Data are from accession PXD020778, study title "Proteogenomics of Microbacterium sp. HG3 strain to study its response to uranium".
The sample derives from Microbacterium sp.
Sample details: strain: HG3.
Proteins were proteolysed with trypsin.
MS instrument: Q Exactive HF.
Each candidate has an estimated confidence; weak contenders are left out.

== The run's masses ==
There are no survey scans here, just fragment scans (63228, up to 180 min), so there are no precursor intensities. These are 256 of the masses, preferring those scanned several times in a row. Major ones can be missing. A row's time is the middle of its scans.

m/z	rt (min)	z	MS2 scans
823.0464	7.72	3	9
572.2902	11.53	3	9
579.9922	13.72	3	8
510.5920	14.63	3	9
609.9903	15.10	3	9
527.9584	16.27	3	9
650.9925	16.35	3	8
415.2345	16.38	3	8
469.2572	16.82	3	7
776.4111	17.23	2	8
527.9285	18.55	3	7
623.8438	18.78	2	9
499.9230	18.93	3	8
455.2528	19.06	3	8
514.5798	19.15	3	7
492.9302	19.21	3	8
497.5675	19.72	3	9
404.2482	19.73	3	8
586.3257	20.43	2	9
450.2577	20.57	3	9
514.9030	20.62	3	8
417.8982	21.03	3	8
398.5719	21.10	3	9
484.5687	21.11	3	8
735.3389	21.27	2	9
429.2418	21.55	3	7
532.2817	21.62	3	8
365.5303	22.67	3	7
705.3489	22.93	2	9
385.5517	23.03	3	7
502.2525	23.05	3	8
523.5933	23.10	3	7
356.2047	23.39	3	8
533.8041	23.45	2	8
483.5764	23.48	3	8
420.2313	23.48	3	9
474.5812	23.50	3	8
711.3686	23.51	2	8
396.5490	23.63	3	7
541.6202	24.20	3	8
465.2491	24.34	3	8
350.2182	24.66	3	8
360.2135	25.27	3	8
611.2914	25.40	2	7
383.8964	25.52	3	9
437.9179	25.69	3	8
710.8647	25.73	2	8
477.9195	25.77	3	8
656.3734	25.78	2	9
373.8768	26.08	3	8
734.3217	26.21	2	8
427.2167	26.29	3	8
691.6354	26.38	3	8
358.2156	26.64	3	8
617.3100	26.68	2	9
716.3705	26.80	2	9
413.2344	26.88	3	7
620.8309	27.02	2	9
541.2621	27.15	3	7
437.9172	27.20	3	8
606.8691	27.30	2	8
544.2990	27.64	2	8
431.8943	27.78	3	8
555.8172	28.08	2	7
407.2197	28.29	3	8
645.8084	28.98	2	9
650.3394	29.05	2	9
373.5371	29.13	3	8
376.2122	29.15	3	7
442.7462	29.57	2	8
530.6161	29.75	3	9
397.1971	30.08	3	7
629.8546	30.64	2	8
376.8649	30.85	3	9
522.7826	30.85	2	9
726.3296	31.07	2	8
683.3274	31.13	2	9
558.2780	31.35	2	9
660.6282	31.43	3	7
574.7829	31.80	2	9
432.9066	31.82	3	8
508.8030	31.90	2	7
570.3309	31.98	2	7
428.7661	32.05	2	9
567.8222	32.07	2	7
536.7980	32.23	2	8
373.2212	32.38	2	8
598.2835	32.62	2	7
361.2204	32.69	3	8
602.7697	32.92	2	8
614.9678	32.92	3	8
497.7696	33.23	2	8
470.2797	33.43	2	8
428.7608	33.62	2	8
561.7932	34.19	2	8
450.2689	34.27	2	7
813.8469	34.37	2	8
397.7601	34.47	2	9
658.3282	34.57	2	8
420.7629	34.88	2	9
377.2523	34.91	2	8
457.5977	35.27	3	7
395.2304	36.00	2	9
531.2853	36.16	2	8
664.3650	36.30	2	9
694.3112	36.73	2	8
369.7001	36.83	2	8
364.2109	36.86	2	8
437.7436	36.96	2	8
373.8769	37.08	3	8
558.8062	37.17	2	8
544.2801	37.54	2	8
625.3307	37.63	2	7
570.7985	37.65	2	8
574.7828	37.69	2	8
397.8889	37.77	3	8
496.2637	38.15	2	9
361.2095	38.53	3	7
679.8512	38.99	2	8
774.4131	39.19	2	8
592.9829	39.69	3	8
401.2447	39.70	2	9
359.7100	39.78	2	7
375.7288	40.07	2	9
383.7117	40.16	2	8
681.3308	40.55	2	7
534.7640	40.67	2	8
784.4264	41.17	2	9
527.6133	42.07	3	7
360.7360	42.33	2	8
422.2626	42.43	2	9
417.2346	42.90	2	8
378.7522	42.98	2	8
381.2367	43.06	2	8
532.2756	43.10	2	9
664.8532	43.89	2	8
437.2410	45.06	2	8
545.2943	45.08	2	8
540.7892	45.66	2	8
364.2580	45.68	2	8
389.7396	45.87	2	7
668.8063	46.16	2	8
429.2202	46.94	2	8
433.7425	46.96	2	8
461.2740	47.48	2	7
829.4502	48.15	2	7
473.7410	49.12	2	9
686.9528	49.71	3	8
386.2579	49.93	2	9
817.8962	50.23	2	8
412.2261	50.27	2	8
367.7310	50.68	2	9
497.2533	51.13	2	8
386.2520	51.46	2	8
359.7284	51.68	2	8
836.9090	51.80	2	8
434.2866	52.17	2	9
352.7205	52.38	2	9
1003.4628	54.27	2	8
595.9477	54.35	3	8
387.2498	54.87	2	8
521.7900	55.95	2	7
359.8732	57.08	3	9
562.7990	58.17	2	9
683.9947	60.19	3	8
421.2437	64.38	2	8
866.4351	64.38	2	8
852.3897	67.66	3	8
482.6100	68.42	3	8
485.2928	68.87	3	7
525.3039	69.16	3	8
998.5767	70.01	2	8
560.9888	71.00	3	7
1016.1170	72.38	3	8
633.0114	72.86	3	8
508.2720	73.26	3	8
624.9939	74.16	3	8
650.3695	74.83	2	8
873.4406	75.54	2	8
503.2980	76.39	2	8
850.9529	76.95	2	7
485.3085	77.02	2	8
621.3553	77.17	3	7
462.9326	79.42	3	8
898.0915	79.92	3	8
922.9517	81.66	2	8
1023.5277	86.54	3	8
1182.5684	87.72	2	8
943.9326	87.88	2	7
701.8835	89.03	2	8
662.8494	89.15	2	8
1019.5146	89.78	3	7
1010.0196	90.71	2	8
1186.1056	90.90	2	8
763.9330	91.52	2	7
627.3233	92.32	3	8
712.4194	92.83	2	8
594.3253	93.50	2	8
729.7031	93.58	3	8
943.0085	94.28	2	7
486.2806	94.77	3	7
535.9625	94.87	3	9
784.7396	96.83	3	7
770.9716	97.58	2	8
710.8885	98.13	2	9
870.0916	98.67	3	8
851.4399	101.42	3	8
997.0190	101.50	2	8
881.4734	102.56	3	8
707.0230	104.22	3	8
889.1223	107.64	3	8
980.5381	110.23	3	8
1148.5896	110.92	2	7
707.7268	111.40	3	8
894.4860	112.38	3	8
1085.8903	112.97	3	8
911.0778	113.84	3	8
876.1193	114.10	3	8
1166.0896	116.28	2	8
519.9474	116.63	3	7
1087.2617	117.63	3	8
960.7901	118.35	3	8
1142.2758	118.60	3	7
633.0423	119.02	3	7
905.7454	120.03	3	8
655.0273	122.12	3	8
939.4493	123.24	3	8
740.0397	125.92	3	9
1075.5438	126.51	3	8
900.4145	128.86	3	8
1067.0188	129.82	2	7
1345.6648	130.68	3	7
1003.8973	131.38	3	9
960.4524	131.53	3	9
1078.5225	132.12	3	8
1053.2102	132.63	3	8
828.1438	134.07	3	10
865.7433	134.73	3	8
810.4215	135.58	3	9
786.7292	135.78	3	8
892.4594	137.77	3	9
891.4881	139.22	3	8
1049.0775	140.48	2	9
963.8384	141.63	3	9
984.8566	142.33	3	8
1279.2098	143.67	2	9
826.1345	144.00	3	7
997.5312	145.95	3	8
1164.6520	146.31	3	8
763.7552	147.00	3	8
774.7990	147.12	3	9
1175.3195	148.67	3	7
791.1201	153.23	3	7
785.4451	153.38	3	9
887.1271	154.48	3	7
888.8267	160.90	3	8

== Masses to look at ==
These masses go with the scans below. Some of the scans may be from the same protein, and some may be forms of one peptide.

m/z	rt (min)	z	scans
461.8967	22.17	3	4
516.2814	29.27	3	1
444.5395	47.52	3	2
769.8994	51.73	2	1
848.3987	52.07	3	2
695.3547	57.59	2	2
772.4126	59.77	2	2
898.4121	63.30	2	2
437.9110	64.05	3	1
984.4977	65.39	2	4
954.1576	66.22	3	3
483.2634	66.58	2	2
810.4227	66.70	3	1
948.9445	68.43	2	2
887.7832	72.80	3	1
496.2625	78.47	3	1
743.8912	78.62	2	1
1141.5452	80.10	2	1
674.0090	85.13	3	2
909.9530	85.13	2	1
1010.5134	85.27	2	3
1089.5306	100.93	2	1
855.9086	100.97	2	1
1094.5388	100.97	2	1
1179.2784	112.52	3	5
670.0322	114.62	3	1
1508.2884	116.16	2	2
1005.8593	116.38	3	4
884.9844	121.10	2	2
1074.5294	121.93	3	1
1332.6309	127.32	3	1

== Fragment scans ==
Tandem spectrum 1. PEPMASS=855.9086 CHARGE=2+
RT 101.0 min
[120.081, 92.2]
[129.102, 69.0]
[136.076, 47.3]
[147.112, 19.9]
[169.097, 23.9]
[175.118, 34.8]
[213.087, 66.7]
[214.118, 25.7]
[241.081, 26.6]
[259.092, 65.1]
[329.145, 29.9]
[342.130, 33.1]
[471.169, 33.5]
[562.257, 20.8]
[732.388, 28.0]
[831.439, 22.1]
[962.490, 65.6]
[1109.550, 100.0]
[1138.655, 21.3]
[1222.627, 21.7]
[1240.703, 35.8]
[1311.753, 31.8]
Identified fragments: 147.112 [y(1)]; 732.388 [y(6)]; 831.439 [y(7)]; 962.490 [y(8)]; 1109.550 [y(9)]; 1222.627 [y(10)]; 129.102 [y(1)-H2O]; 213.087 [b(2)-H2O]; 342.130 [b(3)-H2O]; 471.169 [b(4)-H2O]; 241.081 [internal EE-H2O]; 259.092 [internal EE]; 120.081 [imm. F]
Interpretation: ETEELFMVVDEELK, 90%
From: anthranilate synthase (phzE1, A0A4Y4B3Y4, Microbacterium maritypicum)

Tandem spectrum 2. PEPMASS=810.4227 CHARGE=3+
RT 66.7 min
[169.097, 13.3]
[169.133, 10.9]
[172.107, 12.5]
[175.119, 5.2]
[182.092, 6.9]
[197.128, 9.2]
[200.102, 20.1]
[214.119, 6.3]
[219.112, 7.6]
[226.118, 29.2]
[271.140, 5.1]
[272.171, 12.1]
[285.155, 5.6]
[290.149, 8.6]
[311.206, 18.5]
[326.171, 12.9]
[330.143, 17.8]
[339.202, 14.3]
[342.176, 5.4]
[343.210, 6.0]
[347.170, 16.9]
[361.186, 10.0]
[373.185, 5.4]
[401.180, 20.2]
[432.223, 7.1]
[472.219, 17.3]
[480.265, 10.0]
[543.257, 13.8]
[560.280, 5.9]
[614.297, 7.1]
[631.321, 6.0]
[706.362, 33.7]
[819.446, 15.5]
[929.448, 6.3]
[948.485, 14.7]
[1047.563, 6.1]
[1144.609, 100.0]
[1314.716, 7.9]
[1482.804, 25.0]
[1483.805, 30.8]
Identified fragments: 175.119 [y(1)]; 272.171 [y(2)]; 343.210 [y(3)]; 172.107 [y(3)++]; 480.265 [y(4)]; 706.362 [y(6)]; 819.446 [y(7)]; 948.485 [y(8)]; 1047.563 [y(9)]; 1144.609 [y(10)]; 1314.716 [y(12)]; 1482.804 [y(14)]; 200.102 [b(2)]; 347.170 [b(3)]; 560.280 [b(6)]; 631.321 [b(7)]; 182.092 [b(2)-H2O]; 330.143 [b(3)-NH3]; 401.180 [b(4)-NH3]; 472.219 [b(5)-NH3]; 543.257 [b(6)-NH3]; 614.297 [b(7)-NH3]; 929.448 [b(11)-H2O]; 169.097 [internal AP]; 169.133 [internal PV-CO]; 197.128 [internal PV]; 214.119 [internal AAA]; 219.112 [internal AF]; 226.118 [internal PAG]; 285.155 [internal AAAA]; 290.149 [internal AFA]; 326.171 [internal PVE]; 339.202 [internal PAGL]; 361.186 [internal AFAA]; 1483.805 [y(14) M+1]
Interpretation: QAFAAAAASSAPAGLPVELPEHAPR, 99%

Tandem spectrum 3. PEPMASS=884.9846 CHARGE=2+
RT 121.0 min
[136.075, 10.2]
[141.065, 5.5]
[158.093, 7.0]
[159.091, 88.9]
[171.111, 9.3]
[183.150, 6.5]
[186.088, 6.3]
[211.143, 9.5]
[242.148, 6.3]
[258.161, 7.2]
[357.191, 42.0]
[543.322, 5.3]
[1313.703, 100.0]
Identified fragments: 1313.703 [y(13)]; 171.111 [b(2)]; 357.191 [b(3)]; 158.093 [y(1)-NH3]; 183.150 [internal PL-CO]; 211.143 [internal PL]; 159.091 [imm. W]
Interpretation: VAWVPLSDAVSAVLEGR, 60%

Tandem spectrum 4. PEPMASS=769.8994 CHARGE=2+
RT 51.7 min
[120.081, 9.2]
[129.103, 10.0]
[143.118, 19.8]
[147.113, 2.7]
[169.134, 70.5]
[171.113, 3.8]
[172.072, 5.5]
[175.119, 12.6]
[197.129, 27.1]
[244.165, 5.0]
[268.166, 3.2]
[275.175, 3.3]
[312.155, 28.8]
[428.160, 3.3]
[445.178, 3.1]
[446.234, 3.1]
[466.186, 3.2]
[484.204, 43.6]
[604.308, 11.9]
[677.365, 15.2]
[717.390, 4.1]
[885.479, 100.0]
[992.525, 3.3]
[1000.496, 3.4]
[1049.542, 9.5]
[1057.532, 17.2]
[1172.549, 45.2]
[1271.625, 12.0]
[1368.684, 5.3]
Identified fragments: 175.119 [y(1)]; 446.234 [y(4)]; 604.308 [y(6)]; 717.390 [y(7)]; 885.479 [y(9)]; 1000.496 [y(10)]; 1057.532 [y(11)]; 1172.549 [y(12)]; 1271.625 [y(13)]; 1368.684 [y(14)]; 171.113 [b(2)]; 268.166 [b(3)]; 143.118 [a(2)]; 169.134 [internal PV-CO]; 197.129 [internal PV]; 312.155 [internal PVD]; 484.204 [internal PVDGD]
Interpretation: GIPVDGDPALSAAAER, 90%

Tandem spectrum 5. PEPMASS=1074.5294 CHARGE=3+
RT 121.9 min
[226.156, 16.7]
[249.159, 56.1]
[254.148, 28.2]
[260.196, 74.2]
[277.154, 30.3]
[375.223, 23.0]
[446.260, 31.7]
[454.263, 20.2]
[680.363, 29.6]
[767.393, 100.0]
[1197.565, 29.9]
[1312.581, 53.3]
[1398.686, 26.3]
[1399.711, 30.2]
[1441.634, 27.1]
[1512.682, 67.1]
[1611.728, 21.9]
Identified fragments: 260.196 [y(2)]; 375.223 [y(3)]; 446.260 [y(4)]; 680.363 [y(6)]; 767.393 [y(7)]; 1197.565 [y(11)]; 1312.581 [y(12)]; 1441.634 [y(13)]; 1512.682 [y(14)]; 1611.728 [y(15)]; 1399.711 [y(27)++]; 277.154 [b(2)]; 1398.686 [b(13)]; 249.159 [a(2)]; 254.148 [internal PGV]
Interpretation: YLFSSPYTVSPGVIVVAEDDDSISSFADLK, 90%

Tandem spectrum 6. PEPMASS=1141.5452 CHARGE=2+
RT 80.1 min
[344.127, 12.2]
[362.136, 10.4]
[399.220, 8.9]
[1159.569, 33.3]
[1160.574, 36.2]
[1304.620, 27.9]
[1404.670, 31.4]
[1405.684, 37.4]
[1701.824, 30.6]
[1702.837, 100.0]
Identified fragments: 1159.569 [y(10)]; 1404.670 [y(13)]; 1701.824 [y(16)]; 362.136 [b(3)]; 344.127 [b(3)-H2O]; 1160.574 [y(10) M+1]; 1405.684 [y(13) M+1]; 1702.837 [y(16) M+1]
Interpretation: ETMFAPTVTGSPMQNAC(+57.02)AVIR at M+1, 60%
From: anthranilate synthase (phzE1, A0A4Y4B3Y4, Microbacterium maritypicum), if the peptide is right

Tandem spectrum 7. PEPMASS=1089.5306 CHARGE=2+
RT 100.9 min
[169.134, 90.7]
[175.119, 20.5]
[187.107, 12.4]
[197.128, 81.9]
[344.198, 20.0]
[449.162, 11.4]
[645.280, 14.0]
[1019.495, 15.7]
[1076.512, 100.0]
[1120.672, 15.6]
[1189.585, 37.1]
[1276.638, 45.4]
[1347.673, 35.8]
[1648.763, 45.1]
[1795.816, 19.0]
Identified fragments: 175.119 [y(1)]; 1019.495 [y(8)]; 1076.512 [y(9)]; 1189.585 [y(10)]; 1276.638 [y(11)]; 1347.673 [y(12)]; 1648.763 [y(15)]; 1795.816 [y(16)]; 187.107 [b(2)]; 169.134 [internal VP-CO]; 197.128 [internal VP]; 344.198 [internal PVF]
Interpretation: SVPVFGEDASIGFYNTFTAR, 90%
From: anthranilate synthase (phzE1, A0A4Y4B3Y4, Microbacterium maritypicum)

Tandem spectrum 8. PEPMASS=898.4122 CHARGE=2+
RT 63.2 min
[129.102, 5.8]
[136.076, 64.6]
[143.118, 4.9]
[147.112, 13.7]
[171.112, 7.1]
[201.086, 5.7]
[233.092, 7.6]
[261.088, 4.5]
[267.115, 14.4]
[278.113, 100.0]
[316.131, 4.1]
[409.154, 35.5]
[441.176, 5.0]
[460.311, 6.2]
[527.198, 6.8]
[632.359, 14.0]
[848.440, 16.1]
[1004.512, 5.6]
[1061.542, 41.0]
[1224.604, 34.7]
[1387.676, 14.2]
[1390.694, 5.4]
Identified fragments: 147.112 [y(1)]; 460.311 [y(4)]; 632.359 [y(6)]; 848.440 [y(8)]; 1004.512 [y(10)]; 1061.542 [y(11)]; 1224.604 [y(12)]; 1387.676 [y(13)]; 278.113 [b(2)]; 409.154 [b(3)]; 129.102 [y(1)-H2O]; 261.088 [b(2)-NH3]; 441.176 [internal YYGG]; 136.076 [imm. Y]
Interpretation: YNMYYGGVTDGDTIVK, 99%

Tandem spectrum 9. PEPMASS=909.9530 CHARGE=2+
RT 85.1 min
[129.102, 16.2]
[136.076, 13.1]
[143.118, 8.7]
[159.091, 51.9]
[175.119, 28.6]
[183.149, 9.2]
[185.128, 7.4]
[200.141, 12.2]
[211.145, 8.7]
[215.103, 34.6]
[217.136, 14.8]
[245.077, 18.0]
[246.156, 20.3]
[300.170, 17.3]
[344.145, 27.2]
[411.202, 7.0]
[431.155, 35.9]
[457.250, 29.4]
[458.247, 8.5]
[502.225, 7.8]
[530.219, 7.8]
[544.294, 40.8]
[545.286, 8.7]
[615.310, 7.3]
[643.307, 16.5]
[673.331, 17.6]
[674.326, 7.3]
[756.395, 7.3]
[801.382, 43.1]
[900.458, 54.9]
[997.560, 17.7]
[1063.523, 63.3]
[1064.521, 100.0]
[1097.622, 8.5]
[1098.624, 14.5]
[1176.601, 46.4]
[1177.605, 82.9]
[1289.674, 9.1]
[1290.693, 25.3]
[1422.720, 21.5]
Identified fragments: 175.119 [y(1)]; 246.156 [y(2)]; 457.250 [y(4)]; 544.294 [y(5)]; 673.331 [y(6)]; 801.382 [y(7)]; 900.458 [y(8)]; 1063.523 [y(9)]; 1176.601 [y(10)]; 1289.674 [y(11)]; 215.103 [b(2)]; 344.145 [b(3)]; 530.219 [b(4)]; 643.307 [b(5)]; 756.395 [b(6)]; 615.310 [a(5)]; 245.077 [internal DE]; 300.170 [internal WL]; 431.155 [internal DEW]; 136.076 [imm. Y]; 159.091 [imm. W]
Interpretation: VDEWLLYVQESPNAR, 99%
From: Acyl-CoA thioesterase 2 (F6W70_07915, A0AAD3X4U4, Microbacterium maritypicum)

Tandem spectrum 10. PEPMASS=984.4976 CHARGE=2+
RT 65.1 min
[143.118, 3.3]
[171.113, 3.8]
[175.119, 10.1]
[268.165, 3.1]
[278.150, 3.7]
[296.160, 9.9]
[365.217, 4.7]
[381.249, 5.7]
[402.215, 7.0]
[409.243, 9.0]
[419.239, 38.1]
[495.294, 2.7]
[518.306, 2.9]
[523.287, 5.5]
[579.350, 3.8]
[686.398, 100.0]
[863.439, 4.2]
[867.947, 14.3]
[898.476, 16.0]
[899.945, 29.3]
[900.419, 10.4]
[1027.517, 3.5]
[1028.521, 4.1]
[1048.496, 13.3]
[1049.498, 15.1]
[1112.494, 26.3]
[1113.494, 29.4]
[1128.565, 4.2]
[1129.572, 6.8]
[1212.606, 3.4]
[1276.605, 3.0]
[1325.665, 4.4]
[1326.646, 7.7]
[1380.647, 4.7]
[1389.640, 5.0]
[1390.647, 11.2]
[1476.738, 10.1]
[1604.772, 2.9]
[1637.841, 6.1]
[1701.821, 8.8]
Identified fragments: 175.119 [y(1)]; 419.239 [y(3)]; 518.306 [y(4)]; 686.398 [y(6)]; 898.476 [y(8)]; 1027.517 [y(9)]; 1128.565 [y(10)]; 1389.640 [y(12)]; 171.113 [b(2)]; 268.165 [b(3)]; 365.217 [b(4)]; 579.350 [b(6)]; 402.215 [y(3)-NH3]; 143.118 [a(2)]; 278.150 [internal PPT-H2O]; 296.160 [internal PPT]; 409.243 [internal PPTI]; 523.287 [internal PPTIN]; 1028.521 [y(9) M+1]
Interpretation: VAPPTINM(+15.99)TEPDPAVPFR, 99%
From: 3-oxoacyl-[acyl-carrier-protein] synthase 2 (PWF71_07505, A0AAJ6AT20, Microbacterium maritypicum)

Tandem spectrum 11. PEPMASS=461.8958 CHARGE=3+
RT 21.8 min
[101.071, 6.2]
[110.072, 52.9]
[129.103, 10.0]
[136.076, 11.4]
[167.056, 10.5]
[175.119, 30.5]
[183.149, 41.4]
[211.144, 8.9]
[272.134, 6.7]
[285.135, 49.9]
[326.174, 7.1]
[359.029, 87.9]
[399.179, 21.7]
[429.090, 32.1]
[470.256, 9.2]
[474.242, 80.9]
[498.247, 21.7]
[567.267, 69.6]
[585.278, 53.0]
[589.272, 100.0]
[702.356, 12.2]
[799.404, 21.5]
Identified fragments: 175.119 [y(1)]; 474.242 [y(4)]; 589.272 [y(5)]; 702.356 [y(6)]; 799.404 [y(7)]; 285.135 [b(2)]; 399.179 [b(4)]; 498.247 [b(5)]; 585.278 [b(6)]; 272.134 [y(2)-NH3]; 567.267 [b(6)-H2O]; 183.149 [internal PI-CO]; 211.144 [internal PI]; 326.174 [internal PIN(+0.98)]; 101.071 [imm. Q]; 110.072 [imm. H]
Interpretation: HFGGVSPIN(+0.98)GQNR, 99%
From: Coproporphyrin III ferrochelatase (cpfC, A0AAJ6AQV1, Microbacterium maritypicum)

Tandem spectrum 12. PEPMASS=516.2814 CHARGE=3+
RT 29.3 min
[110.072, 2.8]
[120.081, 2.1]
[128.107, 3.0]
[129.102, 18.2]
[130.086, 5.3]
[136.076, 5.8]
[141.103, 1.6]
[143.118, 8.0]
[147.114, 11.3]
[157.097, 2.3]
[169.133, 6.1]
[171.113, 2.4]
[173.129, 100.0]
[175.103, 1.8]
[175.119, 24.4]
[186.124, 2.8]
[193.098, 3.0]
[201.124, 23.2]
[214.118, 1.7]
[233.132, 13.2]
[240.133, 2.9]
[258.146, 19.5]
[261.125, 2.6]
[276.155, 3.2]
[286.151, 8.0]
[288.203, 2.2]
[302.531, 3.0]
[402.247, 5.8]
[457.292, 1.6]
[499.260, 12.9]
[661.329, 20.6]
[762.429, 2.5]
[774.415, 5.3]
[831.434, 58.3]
Identified fragments: none
Interpretation: unassigned

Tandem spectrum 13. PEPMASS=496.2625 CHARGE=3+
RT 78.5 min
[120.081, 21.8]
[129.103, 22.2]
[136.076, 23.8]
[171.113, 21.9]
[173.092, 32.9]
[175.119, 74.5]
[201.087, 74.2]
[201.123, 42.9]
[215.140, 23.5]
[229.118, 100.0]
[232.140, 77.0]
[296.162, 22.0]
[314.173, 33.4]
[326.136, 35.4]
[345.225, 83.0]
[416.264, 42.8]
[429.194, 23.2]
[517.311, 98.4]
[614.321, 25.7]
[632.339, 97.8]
Identified fragments: 175.119 [y(1)]; 232.140 [y(2)]; 345.225 [y(3)]; 416.264 [y(4)]; 517.311 [y(5)]; 632.339 [y(6)]; 229.118 [b(2)]; 429.194 [b(4)]; 614.321 [y(6)-H2O]; 201.123 [a(2)]; 171.113 [internal LG]; 173.092 [internal TA]; 201.087 [internal EA]; 296.162 [internal AEL-H2O]; 314.173 [internal AEL]
Interpretation: VEAELAELDTALGR, 99%

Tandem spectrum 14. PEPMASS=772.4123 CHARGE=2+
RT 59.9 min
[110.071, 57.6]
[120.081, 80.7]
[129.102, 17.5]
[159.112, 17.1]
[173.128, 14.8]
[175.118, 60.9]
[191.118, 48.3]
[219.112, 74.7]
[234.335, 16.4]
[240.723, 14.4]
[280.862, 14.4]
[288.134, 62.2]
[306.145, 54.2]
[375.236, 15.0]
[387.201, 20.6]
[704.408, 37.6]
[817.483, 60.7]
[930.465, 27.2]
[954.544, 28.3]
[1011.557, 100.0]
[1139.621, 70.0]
Identified fragments: 175.118 [y(1)]; 375.236 [y(3)]; 704.408 [y(6)]; 817.483 [y(7)]; 954.544 [y(8)]; 1011.557 [y(9)]; 1139.621 [y(10)]; 219.112 [b(2)]; 306.145 [b(3)]; 288.134 [b(3)-H2O]; 387.201 [b(4)-H2O]; 191.118 [a(2)]; 110.071 [imm. H]; 120.081 [imm. F]
Interpretation: FASVQGHLESILSR, 99%
From: anthranilate synthase (phzE1, A0A4Y4B3Y4, Microbacterium maritypicum)

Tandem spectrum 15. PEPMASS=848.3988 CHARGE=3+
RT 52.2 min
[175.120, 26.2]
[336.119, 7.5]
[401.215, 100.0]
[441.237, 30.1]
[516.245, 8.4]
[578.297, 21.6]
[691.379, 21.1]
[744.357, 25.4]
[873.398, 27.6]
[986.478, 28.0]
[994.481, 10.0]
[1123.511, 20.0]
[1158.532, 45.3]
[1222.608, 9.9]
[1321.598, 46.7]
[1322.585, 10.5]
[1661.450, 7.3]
Identified fragments: 175.120 [y(1)]; 401.215 [y(3)]; 516.245 [y(4)]; 744.357 [y(6)]; 873.398 [y(7)]; 986.478 [y(8)]; 1158.532 [y(10)]; 1321.598 [y(11)]; 441.237 [b(3)]; 578.297 [b(4)]; 691.379 [b(5)]; 994.481 [b(8)]; 1222.608 [b(10)]; 336.119 [internal YGD]
Interpretation: RFHHISTDEVYGDLELDDPER, 99%
From: dTDP-glucose 4,6-dehydratase (rfbB, A0AAD3X164, Microbacterium maritypicum) (or a close relative)

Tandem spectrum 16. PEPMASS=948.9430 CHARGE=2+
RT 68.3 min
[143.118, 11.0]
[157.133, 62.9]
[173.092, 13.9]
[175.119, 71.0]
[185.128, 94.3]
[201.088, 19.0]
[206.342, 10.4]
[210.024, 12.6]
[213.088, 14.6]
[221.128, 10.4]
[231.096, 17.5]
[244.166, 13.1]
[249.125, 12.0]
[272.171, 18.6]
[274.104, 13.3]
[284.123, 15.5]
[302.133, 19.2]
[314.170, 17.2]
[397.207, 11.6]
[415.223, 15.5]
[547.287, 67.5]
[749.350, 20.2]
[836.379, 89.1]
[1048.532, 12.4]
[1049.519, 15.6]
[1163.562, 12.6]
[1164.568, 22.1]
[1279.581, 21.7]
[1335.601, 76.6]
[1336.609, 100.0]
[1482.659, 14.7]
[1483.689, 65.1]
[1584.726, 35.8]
Identified fragments: 175.119 [y(1)]; 547.287 [y(5)]; 749.350 [y(7)]; 836.379 [y(8)]; 1048.532 [y(10)]; 1163.562 [y(11)]; 1335.601 [y(13)]; 1482.659 [y(14)]; 185.128 [b(2)]; 314.170 [b(3)]; 415.223 [b(4)]; 397.207 [b(4)-H2O]; 157.133 [a(2)]; 173.092 [internal AE-CO]; 201.088 [internal AE]; 221.128 [internal TF-CO]; 249.125 [internal TF]; 284.123 [internal AET-H2O]; 302.133 [internal AET]; 1336.609 [y(13) M+1]
Interpretation: IAETFGDDVISSDGSLDR, 99%

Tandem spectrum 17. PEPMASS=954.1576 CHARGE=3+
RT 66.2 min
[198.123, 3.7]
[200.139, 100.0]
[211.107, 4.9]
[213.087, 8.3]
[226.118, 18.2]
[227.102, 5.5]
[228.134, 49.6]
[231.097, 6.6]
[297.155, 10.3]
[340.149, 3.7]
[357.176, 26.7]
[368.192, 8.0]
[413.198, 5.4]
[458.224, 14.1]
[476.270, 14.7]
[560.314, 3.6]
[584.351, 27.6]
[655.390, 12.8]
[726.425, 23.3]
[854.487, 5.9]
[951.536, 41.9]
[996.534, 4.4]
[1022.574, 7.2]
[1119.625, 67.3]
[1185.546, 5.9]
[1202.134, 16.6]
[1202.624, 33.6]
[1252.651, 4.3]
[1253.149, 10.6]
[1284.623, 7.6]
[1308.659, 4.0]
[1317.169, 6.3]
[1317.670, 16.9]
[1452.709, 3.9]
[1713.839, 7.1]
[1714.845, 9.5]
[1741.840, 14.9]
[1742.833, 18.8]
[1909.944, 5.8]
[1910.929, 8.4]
Identified fragments: 584.351 [y(6)]; 655.390 [y(7)]; 726.425 [y(8)]; 854.487 [y(9)]; 951.536 [y(10)]; 476.270 [y(10)++]; 1022.574 [y(11)]; 1119.625 [y(12)]; 560.314 [y(12)++]; 1202.134 [y(23)++]; 1252.651 [y(24)++]; 1317.169 [y(25)++]; 228.134 [b(2)]; 357.176 [b(3)]; 458.224 [b(4)]; 1741.840 [b(15)]; 1909.944 [b(17)]; 1308.659 [y(25)-NH3++]; 211.107 [b(2)-NH3]; 340.149 [b(3)-NH3]; 200.139 [a(2)]; 1713.839 [a(15)]; 198.123 [internal PQ-CO]; 213.087 [internal ET-H2O]; 226.118 [internal PQ]; 227.102 [internal PE]; 231.097 [internal ET]; 297.155 [internal APQ]; 368.192 [internal APQA]; 1253.149 [y(24)++ M+1]; 1317.670 [y(25)++ M+1]; 1714.845 [a(15) M+1]; 1742.833 [b(15) M+1]
Interpretation: NIETPEWGTVREETVPAPQAAPAGLAR, 90%

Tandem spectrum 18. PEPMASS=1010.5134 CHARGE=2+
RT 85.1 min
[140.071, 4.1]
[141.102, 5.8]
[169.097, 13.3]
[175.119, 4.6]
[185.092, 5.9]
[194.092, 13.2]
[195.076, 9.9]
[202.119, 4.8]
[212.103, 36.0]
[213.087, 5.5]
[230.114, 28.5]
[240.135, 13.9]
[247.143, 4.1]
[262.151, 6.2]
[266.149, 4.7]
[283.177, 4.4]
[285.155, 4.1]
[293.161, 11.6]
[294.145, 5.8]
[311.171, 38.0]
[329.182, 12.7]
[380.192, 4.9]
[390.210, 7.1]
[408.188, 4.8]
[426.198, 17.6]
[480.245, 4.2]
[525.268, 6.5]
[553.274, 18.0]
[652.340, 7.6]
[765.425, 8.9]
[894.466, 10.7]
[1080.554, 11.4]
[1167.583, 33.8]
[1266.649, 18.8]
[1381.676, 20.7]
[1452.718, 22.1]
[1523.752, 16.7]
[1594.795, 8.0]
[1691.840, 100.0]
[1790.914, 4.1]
Identified fragments: 175.119 [y(1)]; 262.151 [y(2)]; 390.210 [y(3)]; 553.274 [y(4)]; 652.340 [y(5)]; 765.425 [y(6)]; 894.466 [y(7)]; 1080.554 [y(8)]; 1167.583 [y(9)]; 1266.649 [y(10)]; 1381.676 [y(11)]; 1452.718 [y(12)]; 1523.752 [y(13)]; 1594.795 [y(14)]; 1691.840 [y(15)]; 1790.914 [y(16)]; 230.114 [b(2)]; 329.182 [b(3)]; 212.103 [b(2)-H2O]; 213.087 [b(2)-NH3]; 311.171 [b(3)-H2O]; 480.245 [b(5)-NH3]; 202.119 [a(2)]; 141.102 [internal PA-CO]; 169.097 [internal PA]; 240.135 [internal PAA]; 426.198 [internal PAAAD]; 525.268 [internal PAAADV]
Interpretation: QTVPAAADVSWELVYQSR, 99%
From: Coproporphyrin III ferrochelatase (cpfC, A0AAJ6AQV1, Microbacterium maritypicum)

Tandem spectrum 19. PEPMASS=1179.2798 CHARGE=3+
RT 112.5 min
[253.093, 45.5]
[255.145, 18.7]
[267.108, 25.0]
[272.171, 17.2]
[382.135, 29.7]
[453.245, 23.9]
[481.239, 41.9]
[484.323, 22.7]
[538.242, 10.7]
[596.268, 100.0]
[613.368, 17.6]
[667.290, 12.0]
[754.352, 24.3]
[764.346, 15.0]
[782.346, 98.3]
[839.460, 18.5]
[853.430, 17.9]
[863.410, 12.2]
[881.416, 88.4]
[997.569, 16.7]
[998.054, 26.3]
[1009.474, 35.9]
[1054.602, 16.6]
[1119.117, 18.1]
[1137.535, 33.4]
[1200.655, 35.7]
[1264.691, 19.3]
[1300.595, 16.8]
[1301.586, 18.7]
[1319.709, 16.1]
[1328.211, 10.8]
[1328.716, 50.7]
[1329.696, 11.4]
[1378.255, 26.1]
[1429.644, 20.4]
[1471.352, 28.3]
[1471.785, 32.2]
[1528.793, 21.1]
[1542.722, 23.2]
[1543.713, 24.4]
Identified fragments: 272.171 [y(2)]; 484.323 [y(4)]; 613.368 [y(5)]; 839.460 [y(7)]; 997.569 [y(18)++]; 1328.211 [y(23)++]; 481.239 [b(4)]; 596.268 [b(5)]; 782.346 [b(6)]; 881.416 [b(7)]; 1009.474 [b(8)]; 1137.535 [b(9)]; 1300.595 [b(10)]; 1429.644 [b(11)]; 1542.722 [b(12)]; 255.145 [y(2)-NH3]; 1319.709 [y(23)-NH3++]; 764.346 [b(6)-H2O]; 863.410 [b(7)-H2O]; 453.245 [a(4)]; 754.352 [a(6)]; 253.093 [internal HD]; 267.108 [internal EH]; 382.135 [internal EHD]; 538.242 [internal HDWV]; 1543.713 [b(12) M+1]
Interpretation: TLEHDWVQQYELPVTFAAEAIVRPEEVLPR, 90%
From: 3-oxoacyl-[acyl-carrier-protein] synthase 2 (PWF71_07505, A0AAJ6AT20, Microbacterium maritypicum)

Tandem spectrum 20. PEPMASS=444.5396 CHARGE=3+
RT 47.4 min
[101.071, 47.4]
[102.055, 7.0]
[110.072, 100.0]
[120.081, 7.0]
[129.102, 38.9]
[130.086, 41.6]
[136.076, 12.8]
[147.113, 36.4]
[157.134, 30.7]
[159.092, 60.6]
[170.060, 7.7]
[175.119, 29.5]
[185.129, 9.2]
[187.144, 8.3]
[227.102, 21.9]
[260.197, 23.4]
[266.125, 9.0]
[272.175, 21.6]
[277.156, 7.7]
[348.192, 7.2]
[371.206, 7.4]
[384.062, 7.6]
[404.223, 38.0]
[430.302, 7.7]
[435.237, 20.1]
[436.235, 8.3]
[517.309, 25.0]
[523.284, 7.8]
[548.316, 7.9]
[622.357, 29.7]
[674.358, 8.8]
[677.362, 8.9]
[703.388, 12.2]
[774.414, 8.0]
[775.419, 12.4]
Identified fragments: none
Interpretation: no reliable match

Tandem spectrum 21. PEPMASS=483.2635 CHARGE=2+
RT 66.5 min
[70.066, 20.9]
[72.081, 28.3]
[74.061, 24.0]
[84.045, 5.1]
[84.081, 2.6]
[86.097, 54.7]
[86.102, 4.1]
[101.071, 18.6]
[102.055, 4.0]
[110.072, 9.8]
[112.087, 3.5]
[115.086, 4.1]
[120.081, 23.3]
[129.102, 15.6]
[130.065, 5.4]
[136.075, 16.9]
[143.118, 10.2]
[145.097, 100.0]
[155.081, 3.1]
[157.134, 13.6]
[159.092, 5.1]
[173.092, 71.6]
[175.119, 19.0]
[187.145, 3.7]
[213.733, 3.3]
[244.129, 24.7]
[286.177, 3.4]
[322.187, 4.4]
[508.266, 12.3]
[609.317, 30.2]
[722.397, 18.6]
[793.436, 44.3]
Identified fragments: 175.119 [y(1)]; 322.187 [y(2)]; 508.266 [y(3)]; 609.317 [y(4)]; 722.397 [y(5)]; 793.436 [y(6)]; 173.092 [b(2)]; 244.129 [b(3)]; 155.081 [b(2)-H2O]; 74.061 [a(1)]; 145.097 [a(2)]; 286.177 [internal ALT]; 86.097 [imm. L/I]; 112.087 [imm. R-NH3]; 120.081 [imm. F]; 159.092 [imm. W]
Interpretation: TAALTWFR, 99%
From: anthranilate synthase (phzE1, A0A4Y4B3Y4, Microbacterium maritypicum)

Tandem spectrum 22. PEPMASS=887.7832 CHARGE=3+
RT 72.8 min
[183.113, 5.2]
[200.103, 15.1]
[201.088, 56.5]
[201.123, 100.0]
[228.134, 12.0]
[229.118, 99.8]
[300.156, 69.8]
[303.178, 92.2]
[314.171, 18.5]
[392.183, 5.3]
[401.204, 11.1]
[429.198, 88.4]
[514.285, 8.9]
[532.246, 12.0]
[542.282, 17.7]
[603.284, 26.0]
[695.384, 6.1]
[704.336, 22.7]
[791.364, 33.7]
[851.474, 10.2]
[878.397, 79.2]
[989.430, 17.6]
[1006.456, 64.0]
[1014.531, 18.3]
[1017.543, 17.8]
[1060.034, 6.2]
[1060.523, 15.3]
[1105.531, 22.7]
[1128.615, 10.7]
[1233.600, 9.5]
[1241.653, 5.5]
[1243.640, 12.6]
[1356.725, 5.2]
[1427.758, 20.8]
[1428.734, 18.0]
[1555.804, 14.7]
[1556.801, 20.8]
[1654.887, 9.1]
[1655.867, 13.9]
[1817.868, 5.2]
Identified fragments: none
Interpretation: not identified
Some peaks fit a peptide that may have been co-isolated: DLAEIYGVRPEIAQVQSSTANDGAR, 3+, precursor 887.45. Ions: 229.118 [b(2)]; 300.156 [b(3)]; 303.178 [y(3)]; 429.198 [b(4)]; 532.246 [y(5)]; 542.282 [b(5)]; 603.284 [y(6)]; 704.336 [y(7)]; 791.364 [y(8)]; 878.397 [y(9)]; 1006.456 [y(10)]; 1017.543 [b(9)]; 1243.640 [b(11)]; 1356.725 [b(12)]; 1427.758 [b(13)]; 1555.804 [b(14)]; 1654.887 [b(15)]

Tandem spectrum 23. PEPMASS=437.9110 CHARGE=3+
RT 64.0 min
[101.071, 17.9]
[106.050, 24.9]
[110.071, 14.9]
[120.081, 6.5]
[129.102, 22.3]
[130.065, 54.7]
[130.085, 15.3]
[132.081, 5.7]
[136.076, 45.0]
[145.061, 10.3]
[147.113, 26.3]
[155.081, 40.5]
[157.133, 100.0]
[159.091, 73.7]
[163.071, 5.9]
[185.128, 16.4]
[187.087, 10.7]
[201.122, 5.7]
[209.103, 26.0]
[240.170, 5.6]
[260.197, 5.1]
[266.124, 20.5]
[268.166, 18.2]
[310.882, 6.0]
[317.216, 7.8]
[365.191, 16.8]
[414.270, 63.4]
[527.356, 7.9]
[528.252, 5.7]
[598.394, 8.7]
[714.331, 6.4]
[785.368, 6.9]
Identified fragments: 147.113 [y(1)]; 260.197 [y(2)]; 317.216 [y(3)]; 414.270 [y(4)]; 527.356 [y(5)]; 598.394 [y(6)]; 209.103 [b(2)]; 266.124 [b(3)]; 365.191 [b(4)]; 528.252 [b(5)]; 714.331 [b(6)]; 785.368 [b(7)]; 129.102 [y(1)-H2O]; 130.085 [y(1)-NH3]; 155.081 [internal PG]; 157.133 [internal AL-CO]; 185.128 [internal AL]; 268.166 [internal LPG]; 110.071 [imm. H]; 136.076 [imm. Y]; 159.091 [imm. W]
Interpretation: AHGVYWALPGLK, 99%
From: Acyl-CoA thioesterase 2 (F6W70_07915, A0AAD3X4U4, Microbacterium maritypicum)

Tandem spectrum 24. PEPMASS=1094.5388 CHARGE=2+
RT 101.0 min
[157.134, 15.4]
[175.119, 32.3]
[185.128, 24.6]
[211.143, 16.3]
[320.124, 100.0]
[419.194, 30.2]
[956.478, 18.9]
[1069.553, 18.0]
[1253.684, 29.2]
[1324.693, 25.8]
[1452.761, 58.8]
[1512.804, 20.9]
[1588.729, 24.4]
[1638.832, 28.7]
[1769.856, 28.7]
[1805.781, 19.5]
Identified fragments: 956.478 [y(8)]; 1069.553 [y(9)]; 1253.684 [y(11)]; 1324.693 [y(12)]; 1452.761 [y(14)]; 1638.832 [y(16)]; 1769.856 [y(17)]; 320.124 [b(3)]; 419.194 [b(4)]; 157.134 [internal AL-CO]; 185.128 [internal AL]
Interpretation: DGFVMGEGAAALILETEEHAK, 90%
From: 3-oxoacyl-[acyl-carrier-protein] synthase 2 (PWF71_07505, A0AAJ6AT20, Microbacterium maritypicum)

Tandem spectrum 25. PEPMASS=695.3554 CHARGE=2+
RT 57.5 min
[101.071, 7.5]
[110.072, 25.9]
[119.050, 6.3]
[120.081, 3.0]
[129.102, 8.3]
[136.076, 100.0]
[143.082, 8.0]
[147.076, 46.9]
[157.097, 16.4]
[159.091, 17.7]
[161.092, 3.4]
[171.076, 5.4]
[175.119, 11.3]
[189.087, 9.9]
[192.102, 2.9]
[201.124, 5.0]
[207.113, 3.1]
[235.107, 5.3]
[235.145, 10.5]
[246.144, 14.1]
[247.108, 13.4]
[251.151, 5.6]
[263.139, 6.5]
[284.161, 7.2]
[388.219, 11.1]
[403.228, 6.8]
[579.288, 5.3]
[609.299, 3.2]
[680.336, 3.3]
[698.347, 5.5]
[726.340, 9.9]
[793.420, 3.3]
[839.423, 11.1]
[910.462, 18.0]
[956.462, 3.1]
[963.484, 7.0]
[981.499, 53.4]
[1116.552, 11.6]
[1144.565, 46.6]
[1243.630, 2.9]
Identified fragments: 147.076 [y(2)]; 246.144 [y(3)]; 189.087 [b(2)]; 726.340 [b(7)]; 839.423 [b(8)]; 910.462 [b(9)]; 981.499 [b(10)]; 1144.565 [b(11)]; 1243.630 [b(12)]; 171.076 [b(2)-H2O]; 284.161 [b(3)-H2O]; 963.484 [b(10)-H2O]; 161.092 [a(2)]; 698.347 [a(7)]; 129.102 [internal VG-CO]; 143.082 [internal AA]; 157.097 [internal VG]; 207.113 [internal AY-CO]; 235.107 [internal AY]; 235.145 [internal YV-CO]; 251.151 [internal HL]; 263.139 [internal YV]; 110.072 [imm. H]; 136.076 [imm. Y]
Interpretation: STLTGEHLAAYVGA, 98%

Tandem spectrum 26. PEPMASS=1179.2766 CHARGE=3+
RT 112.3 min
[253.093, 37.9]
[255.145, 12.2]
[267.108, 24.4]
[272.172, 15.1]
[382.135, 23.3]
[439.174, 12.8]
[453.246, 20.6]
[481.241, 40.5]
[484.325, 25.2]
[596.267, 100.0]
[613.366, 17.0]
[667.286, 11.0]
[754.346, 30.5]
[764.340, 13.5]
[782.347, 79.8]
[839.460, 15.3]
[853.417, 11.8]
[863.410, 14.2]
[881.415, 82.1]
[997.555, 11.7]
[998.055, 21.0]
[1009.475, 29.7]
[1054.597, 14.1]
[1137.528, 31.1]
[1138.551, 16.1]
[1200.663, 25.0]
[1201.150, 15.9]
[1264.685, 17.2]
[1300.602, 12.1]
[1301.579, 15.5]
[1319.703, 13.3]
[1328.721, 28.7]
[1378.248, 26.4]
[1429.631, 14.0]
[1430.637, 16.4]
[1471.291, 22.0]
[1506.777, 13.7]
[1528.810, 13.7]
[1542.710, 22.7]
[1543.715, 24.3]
The same precursor as scan 19 and at about the same time. Shared peaks include that scan's b(10), b(11), b(12), y(2), y(4), y(5), y(7) and y(18)++.
Identified fragments: 272.172 [y(2)]; 484.325 [y(4)]; 613.366 [y(5)]; 839.460 [y(7)]; 997.555 [y(18)++]; 481.241 [b(4)]; 596.267 [b(5)]; 782.347 [b(6)]; 881.415 [b(7)]; 1009.475 [b(8)]; 1137.528 [b(9)]; 1300.602 [b(10)]; 1429.631 [b(11)]; 1542.710 [b(12)]; 255.145 [y(2)-NH3]; 1319.703 [y(23)-NH3++]; 764.340 [b(6)-H2O]; 863.410 [b(7)-H2O]; 453.246 [a(4)]; 754.346 [a(6)]; 853.417 [a(7)]; 253.093 [internal HD]; 267.108 [internal EH]; 382.135 [internal EHD]; 439.174 [internal HDW]; 998.055 [y(18)++ M+1]; 1430.637 [b(11) M+1]; 1543.715 [b(12) M+1]
Interpretation: TLEHDWVQQYELPVTFAAEAIVRPEEVLPR, 90%
From: 3-oxoacyl-[acyl-carrier-protein] synthase 2 (PWF71_07505, A0AAJ6AT20, Microbacterium maritypicum)

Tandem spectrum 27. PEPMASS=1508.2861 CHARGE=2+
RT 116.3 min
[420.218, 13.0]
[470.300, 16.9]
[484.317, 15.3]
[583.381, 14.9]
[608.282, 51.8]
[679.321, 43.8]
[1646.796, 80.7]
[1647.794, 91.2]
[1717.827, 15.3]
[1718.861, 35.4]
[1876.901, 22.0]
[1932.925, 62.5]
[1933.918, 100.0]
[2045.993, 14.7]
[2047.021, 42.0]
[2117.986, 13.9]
Identified fragments: 420.218 [y(4)]; 608.282 [y(6)]; 679.321 [y(7)]; 1646.796 [y(15)]; 1717.827 [y(16)]; 1932.925 [y(19)]; 2045.993 [y(20)]; 470.300 [b(5)]; 583.381 [b(6)]; 1647.794 [y(15) M+1]; 1933.918 [y(19) M+1]
Interpretation: IVVTGIGATSAIGGTAPENWTNLLAGMSGTR, 90%
From: 3-oxoacyl-[acyl-carrier-protein] synthase 2 (PWF71_07505, A0AAJ6AT20, Microbacterium maritypicum)

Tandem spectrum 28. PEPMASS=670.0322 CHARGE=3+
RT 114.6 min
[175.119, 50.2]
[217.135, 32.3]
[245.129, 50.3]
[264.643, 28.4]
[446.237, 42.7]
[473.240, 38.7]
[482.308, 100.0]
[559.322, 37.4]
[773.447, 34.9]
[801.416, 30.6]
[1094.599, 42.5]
Identified fragments: 175.119 [y(1)]; 446.237 [y(4)]; 559.322 [y(5)]; 773.447 [y(7)]; 245.129 [b(2)]; 473.240 [b(4)]; 801.416 [b(7)]; 217.135 [a(2)]
Interpretation: PFLDTNIIGTYTLLEAAR, 90%
From: dTDP-glucose 4,6-dehydratase (rfbB, A0AAD3X164, Microbacterium maritypicum)

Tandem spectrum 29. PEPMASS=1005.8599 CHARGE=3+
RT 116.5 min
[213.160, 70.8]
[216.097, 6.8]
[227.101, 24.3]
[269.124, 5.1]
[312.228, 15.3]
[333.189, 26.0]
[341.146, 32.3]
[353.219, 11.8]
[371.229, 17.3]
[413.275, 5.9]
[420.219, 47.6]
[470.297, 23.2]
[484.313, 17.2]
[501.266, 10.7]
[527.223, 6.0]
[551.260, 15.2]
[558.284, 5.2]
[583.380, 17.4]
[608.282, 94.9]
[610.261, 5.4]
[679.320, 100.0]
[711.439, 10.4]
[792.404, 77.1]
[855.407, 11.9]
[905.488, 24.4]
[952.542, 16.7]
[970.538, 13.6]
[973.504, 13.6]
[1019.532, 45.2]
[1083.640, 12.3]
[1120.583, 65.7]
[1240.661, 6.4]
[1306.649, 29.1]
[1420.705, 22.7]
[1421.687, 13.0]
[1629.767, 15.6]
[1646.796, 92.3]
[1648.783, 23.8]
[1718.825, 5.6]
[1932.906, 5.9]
Same neutral mass as scan 27, in a different charge state and at about the same time. The peaks in common include scan 27's b(5), b(6), y(4), y(6), y(7), y(15) and y(19).
Identified fragments: 333.189 [y(3)]; 420.219 [y(4)]; 551.260 [y(5)]; 608.282 [y(6)]; 679.320 [y(7)]; 792.404 [y(8)]; 905.488 [y(9)]; 1019.532 [y(10)]; 1120.583 [y(11)]; 1306.649 [y(12)]; 1420.705 [y(13)]; 1646.796 [y(15)]; 1932.906 [y(19)]; 213.160 [b(2)]; 312.228 [b(3)]; 413.275 [b(4)]; 470.297 [b(5)]; 583.380 [b(6)]; 711.439 [b(8)]; 1083.640 [b(12)]; 501.266 [y(10)-H2O++]; 1629.767 [y(15)-NH3]; 952.542 [b(11)-H2O]; 216.097 [internal TN]; 227.101 [internal PE]; 341.146 [internal PEN]; 371.229 [internal VTGI]; 527.223 [internal PENW]
Interpretation: IVVTGIGATSAIGGTAPENWTNLLAGMSGTR, 99%
From: 3-oxoacyl-[acyl-carrier-protein] synthase 2 (PWF71_07505, A0AAJ6AT20, Microbacterium maritypicum)

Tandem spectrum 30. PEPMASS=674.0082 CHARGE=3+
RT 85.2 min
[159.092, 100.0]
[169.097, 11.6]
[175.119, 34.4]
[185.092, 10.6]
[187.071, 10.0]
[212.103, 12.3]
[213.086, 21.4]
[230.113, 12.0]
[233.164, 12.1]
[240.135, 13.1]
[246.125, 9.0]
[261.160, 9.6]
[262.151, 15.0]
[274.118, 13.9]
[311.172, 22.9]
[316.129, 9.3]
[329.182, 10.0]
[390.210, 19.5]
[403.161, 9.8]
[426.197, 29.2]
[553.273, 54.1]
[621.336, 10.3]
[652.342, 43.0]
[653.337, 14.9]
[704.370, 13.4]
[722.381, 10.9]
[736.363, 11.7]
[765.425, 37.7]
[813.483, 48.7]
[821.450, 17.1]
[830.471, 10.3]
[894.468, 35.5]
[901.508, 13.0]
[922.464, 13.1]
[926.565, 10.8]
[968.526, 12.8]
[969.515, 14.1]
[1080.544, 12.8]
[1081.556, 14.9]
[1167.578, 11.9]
Same neutral mass as scan 18, in a different charge state and at about the same time. Shared peaks include scan 18's y(2), y(3), y(4), y(5), y(6), y(7), y(8) and y(9).
Identified fragments: 175.119 [y(1)]; 262.151 [y(2)]; 390.210 [y(3)]; 553.273 [y(4)]; 652.342 [y(5)]; 765.425 [y(6)]; 894.468 [y(7)]; 1080.544 [y(8)]; 1167.578 [y(9)]; 230.113 [b(2)]; 329.182 [b(3)]; 212.103 [b(2)-H2O]; 213.086 [b(2)-NH3]; 311.172 [b(3)-H2O]; 621.336 [b(7)-H2O]; 736.363 [b(8)-H2O]; 922.464 [b(10)-H2O]; 169.097 [internal PA]; 187.071 [internal AD]; 240.135 [internal PAA]; 246.125 [internal SW-CO]; 274.118 [internal SW]; 316.129 [internal WE]; 403.161 [internal SWE]; 426.197 [internal PAAAD]; 159.092 [imm. W]; 1081.556 [y(8) M+1]
Interpretation: QTVPAAADVSWELVYQSR, 99%
From: Coproporphyrin III ferrochelatase (cpfC, A0AAJ6AQV1, Microbacterium maritypicum)

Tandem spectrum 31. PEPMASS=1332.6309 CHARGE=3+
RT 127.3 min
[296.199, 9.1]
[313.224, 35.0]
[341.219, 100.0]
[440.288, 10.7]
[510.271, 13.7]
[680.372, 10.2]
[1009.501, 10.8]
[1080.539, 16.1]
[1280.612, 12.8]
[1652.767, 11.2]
Identified fragments: 510.271 [y(4)]; 680.372 [y(6)]; 1009.501 [y(9)]; 1080.539 [y(10)]; 1280.612 [y(12)]; 1652.767 [y(16)]; 341.219 [b(4)]; 440.288 [b(5)]; 313.224 [a(4)]; 296.199 [internal VVP]
Interpretation: AVAVVPVGFM(+15.99)SDHM(+15.99)EVLWDLDTEAAEAAEEAGLSFTR, 60%
From: Coproporphyrin III ferrochelatase (cpfC, A0AAJ6AQV1, Microbacterium maritypicum), if the peptide is right

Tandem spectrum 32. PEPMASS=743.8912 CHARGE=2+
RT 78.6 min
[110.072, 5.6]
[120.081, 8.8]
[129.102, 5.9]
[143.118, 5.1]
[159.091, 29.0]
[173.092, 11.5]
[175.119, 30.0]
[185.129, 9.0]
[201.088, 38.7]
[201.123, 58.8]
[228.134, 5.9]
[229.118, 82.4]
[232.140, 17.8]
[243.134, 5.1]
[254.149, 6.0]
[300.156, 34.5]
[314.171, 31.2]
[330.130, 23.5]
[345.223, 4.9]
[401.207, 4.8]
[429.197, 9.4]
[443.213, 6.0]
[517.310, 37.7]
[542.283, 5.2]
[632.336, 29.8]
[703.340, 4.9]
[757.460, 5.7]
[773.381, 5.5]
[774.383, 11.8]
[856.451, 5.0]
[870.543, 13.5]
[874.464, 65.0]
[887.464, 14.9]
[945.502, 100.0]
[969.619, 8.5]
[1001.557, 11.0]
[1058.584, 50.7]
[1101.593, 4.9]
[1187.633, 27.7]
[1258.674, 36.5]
Same neutral mass as scan 13, at another charge and at about the same time. Shared peaks include that scan's b(2), b(4), y(1), y(2), y(3), y(5) and y(6).
Identified fragments: 175.119 [y(1)]; 232.140 [y(2)]; 345.223 [y(3)]; 517.310 [y(5)]; 632.336 [y(6)]; 874.464 [y(8)]; 945.502 [y(9)]; 1058.584 [y(10)]; 1187.633 [y(11)]; 1258.674 [y(12)]; 229.118 [b(2)]; 300.156 [b(3)]; 429.197 [b(4)]; 542.283 [b(5)]; 856.451 [y(8)-H2O]; 201.123 [a(2)]; 401.207 [a(4)]; 173.092 [internal TA]; 185.129 [internal LA]; 201.088 [internal EA]; 243.134 [internal EL]; 314.171 [internal AEL]; 330.130 [internal EAE]; 443.213 [internal EAEL]
Interpretation: VEAELAELDTALGR, 99%

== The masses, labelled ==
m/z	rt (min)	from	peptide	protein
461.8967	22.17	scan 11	HFGGVSPIN(+0.98)GQNR	cpfC
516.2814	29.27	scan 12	no label	-
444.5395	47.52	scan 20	no label	-
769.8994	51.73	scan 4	GIPVDGDPALSAAAER	-
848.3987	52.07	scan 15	RFHHISTDEVYGDLELDDPER	rfbB (or a close relative)
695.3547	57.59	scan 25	STLTGEHLAAYVGA	-
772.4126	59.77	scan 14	FASVQGHLESILSR	phzE1
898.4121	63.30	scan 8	YNMYYGGVTDGDTIVK	-
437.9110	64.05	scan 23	AHGVYWALPGLK	Acyl-CoA thioesterase 2 (A0AAD3X4U4)
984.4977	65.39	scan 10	VAPPTINM(+15.99)TEPDPAVPFR	3-oxoacyl-[acyl-carrier-protein] synthase 2 (A0AAJ6AT20)
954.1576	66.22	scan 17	NIETPEWGTVREETVPAPQAAPAGLAR	-
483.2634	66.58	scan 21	TAALTWFR	phzE1
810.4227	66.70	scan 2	QAFAAAAASSAPAGLPVELPEHAPR	-
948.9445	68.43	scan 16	IAETFGDDVISSDGSLDR	-
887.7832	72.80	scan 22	no label	-
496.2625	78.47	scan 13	VEAELAELDTALGR	-
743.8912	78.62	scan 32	VEAELAELDTALGR	-
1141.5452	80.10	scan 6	ETMFAPTVTGSPMQNAC(+57.02)AVIR at M+1 (uncertain)	phzE1, if the peptide is right
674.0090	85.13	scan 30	QTVPAAADVSWELVYQSR	cpfC
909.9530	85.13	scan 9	VDEWLLYVQESPNAR	Acyl-CoA thioesterase 2 (A0AAD3X4U4)
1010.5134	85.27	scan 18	QTVPAAADVSWELVYQSR	cpfC
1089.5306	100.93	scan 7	SVPVFGEDASIGFYNTFTAR	phzE1
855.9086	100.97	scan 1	ETEELFMVVDEELK	phzE1
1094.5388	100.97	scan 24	DGFVMGEGAAALILETEEHAK	3-oxoacyl-[acyl-carrier-protein] synthase 2 (A0AAJ6AT20)
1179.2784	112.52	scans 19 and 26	TLEHDWVQQYELPVTFAAEAIVRPEEVLPR	3-oxoacyl-[acyl-carrier-protein] synthase 2 (A0AAJ6AT20)
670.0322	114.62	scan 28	PFLDTNIIGTYTLLEAAR	rfbB
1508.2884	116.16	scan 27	IVVTGIGATSAIGGTAPENWTNLLAGMSGTR	3-oxoacyl-[acyl-carrier-protein] synthase 2 (A0AAJ6AT20)
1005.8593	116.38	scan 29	IVVTGIGATSAIGGTAPENWTNLLAGMSGTR	3-oxoacyl-[acyl-carrier-protein] synthase 2 (A0AAJ6AT20)
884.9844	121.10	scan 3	VAWVPLSDAVSAVLEGR (uncertain)	-
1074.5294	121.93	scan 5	YLFSSPYTVSPGVIVVAEDDDSISSFADLK	-
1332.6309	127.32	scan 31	AVAVVPVGFM(+15.99)SDHM(+15.99)EVLWDLDTEAAEAAEEAGLSFTR (uncertain)	cpfC, if the peptide is right

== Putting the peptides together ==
- Scans 1, 7, 14 and 21: 4 peptides of anthranilate synthase (phzE1, A0A4Y4B3Y4, Microbacterium maritypicum). These scans cover residues 153-160, 228-241, 550-569 and 599-612 of its 627 residues. Scan 6 may belong here too.
- Scans 9 and 23: 2 peptides of Acyl-CoA thioesterase 2 (F6W70_07915, A0AAD3X4U4, Microbacterium maritypicum). These scans cover residues 221-232 and 248-262 of its 296 residues.
- Scans 10, 19, 24, 26, 27 and 29: 4 peptides of 3-oxoacyl-[acyl-carrier-protein] synthase 2 (PWF71_07505, A0AAJ6AT20, Microbacterium maritypicum). These scans cover residues 5-65, 226-246 and 360-377 of its 412 residues.
- Scans 11, 18 and 30: 2 peptides of Coproporphyrin III ferrochelatase (cpfC, A0AAJ6AQV1, Microbacterium maritypicum). These scans cover residues 73-85 and 250-267 of its 394 residues. Scan 31 may belong here too.
- Scans 15 and 28: 2 peptides of dTDP-glucose 4,6-dehydratase (rfbB, A0AAD3X164, Microbacterium maritypicum). These scans cover residues 93-110 and 115-135 of its 332 residues. 1 of the peptides could also come from a close relative.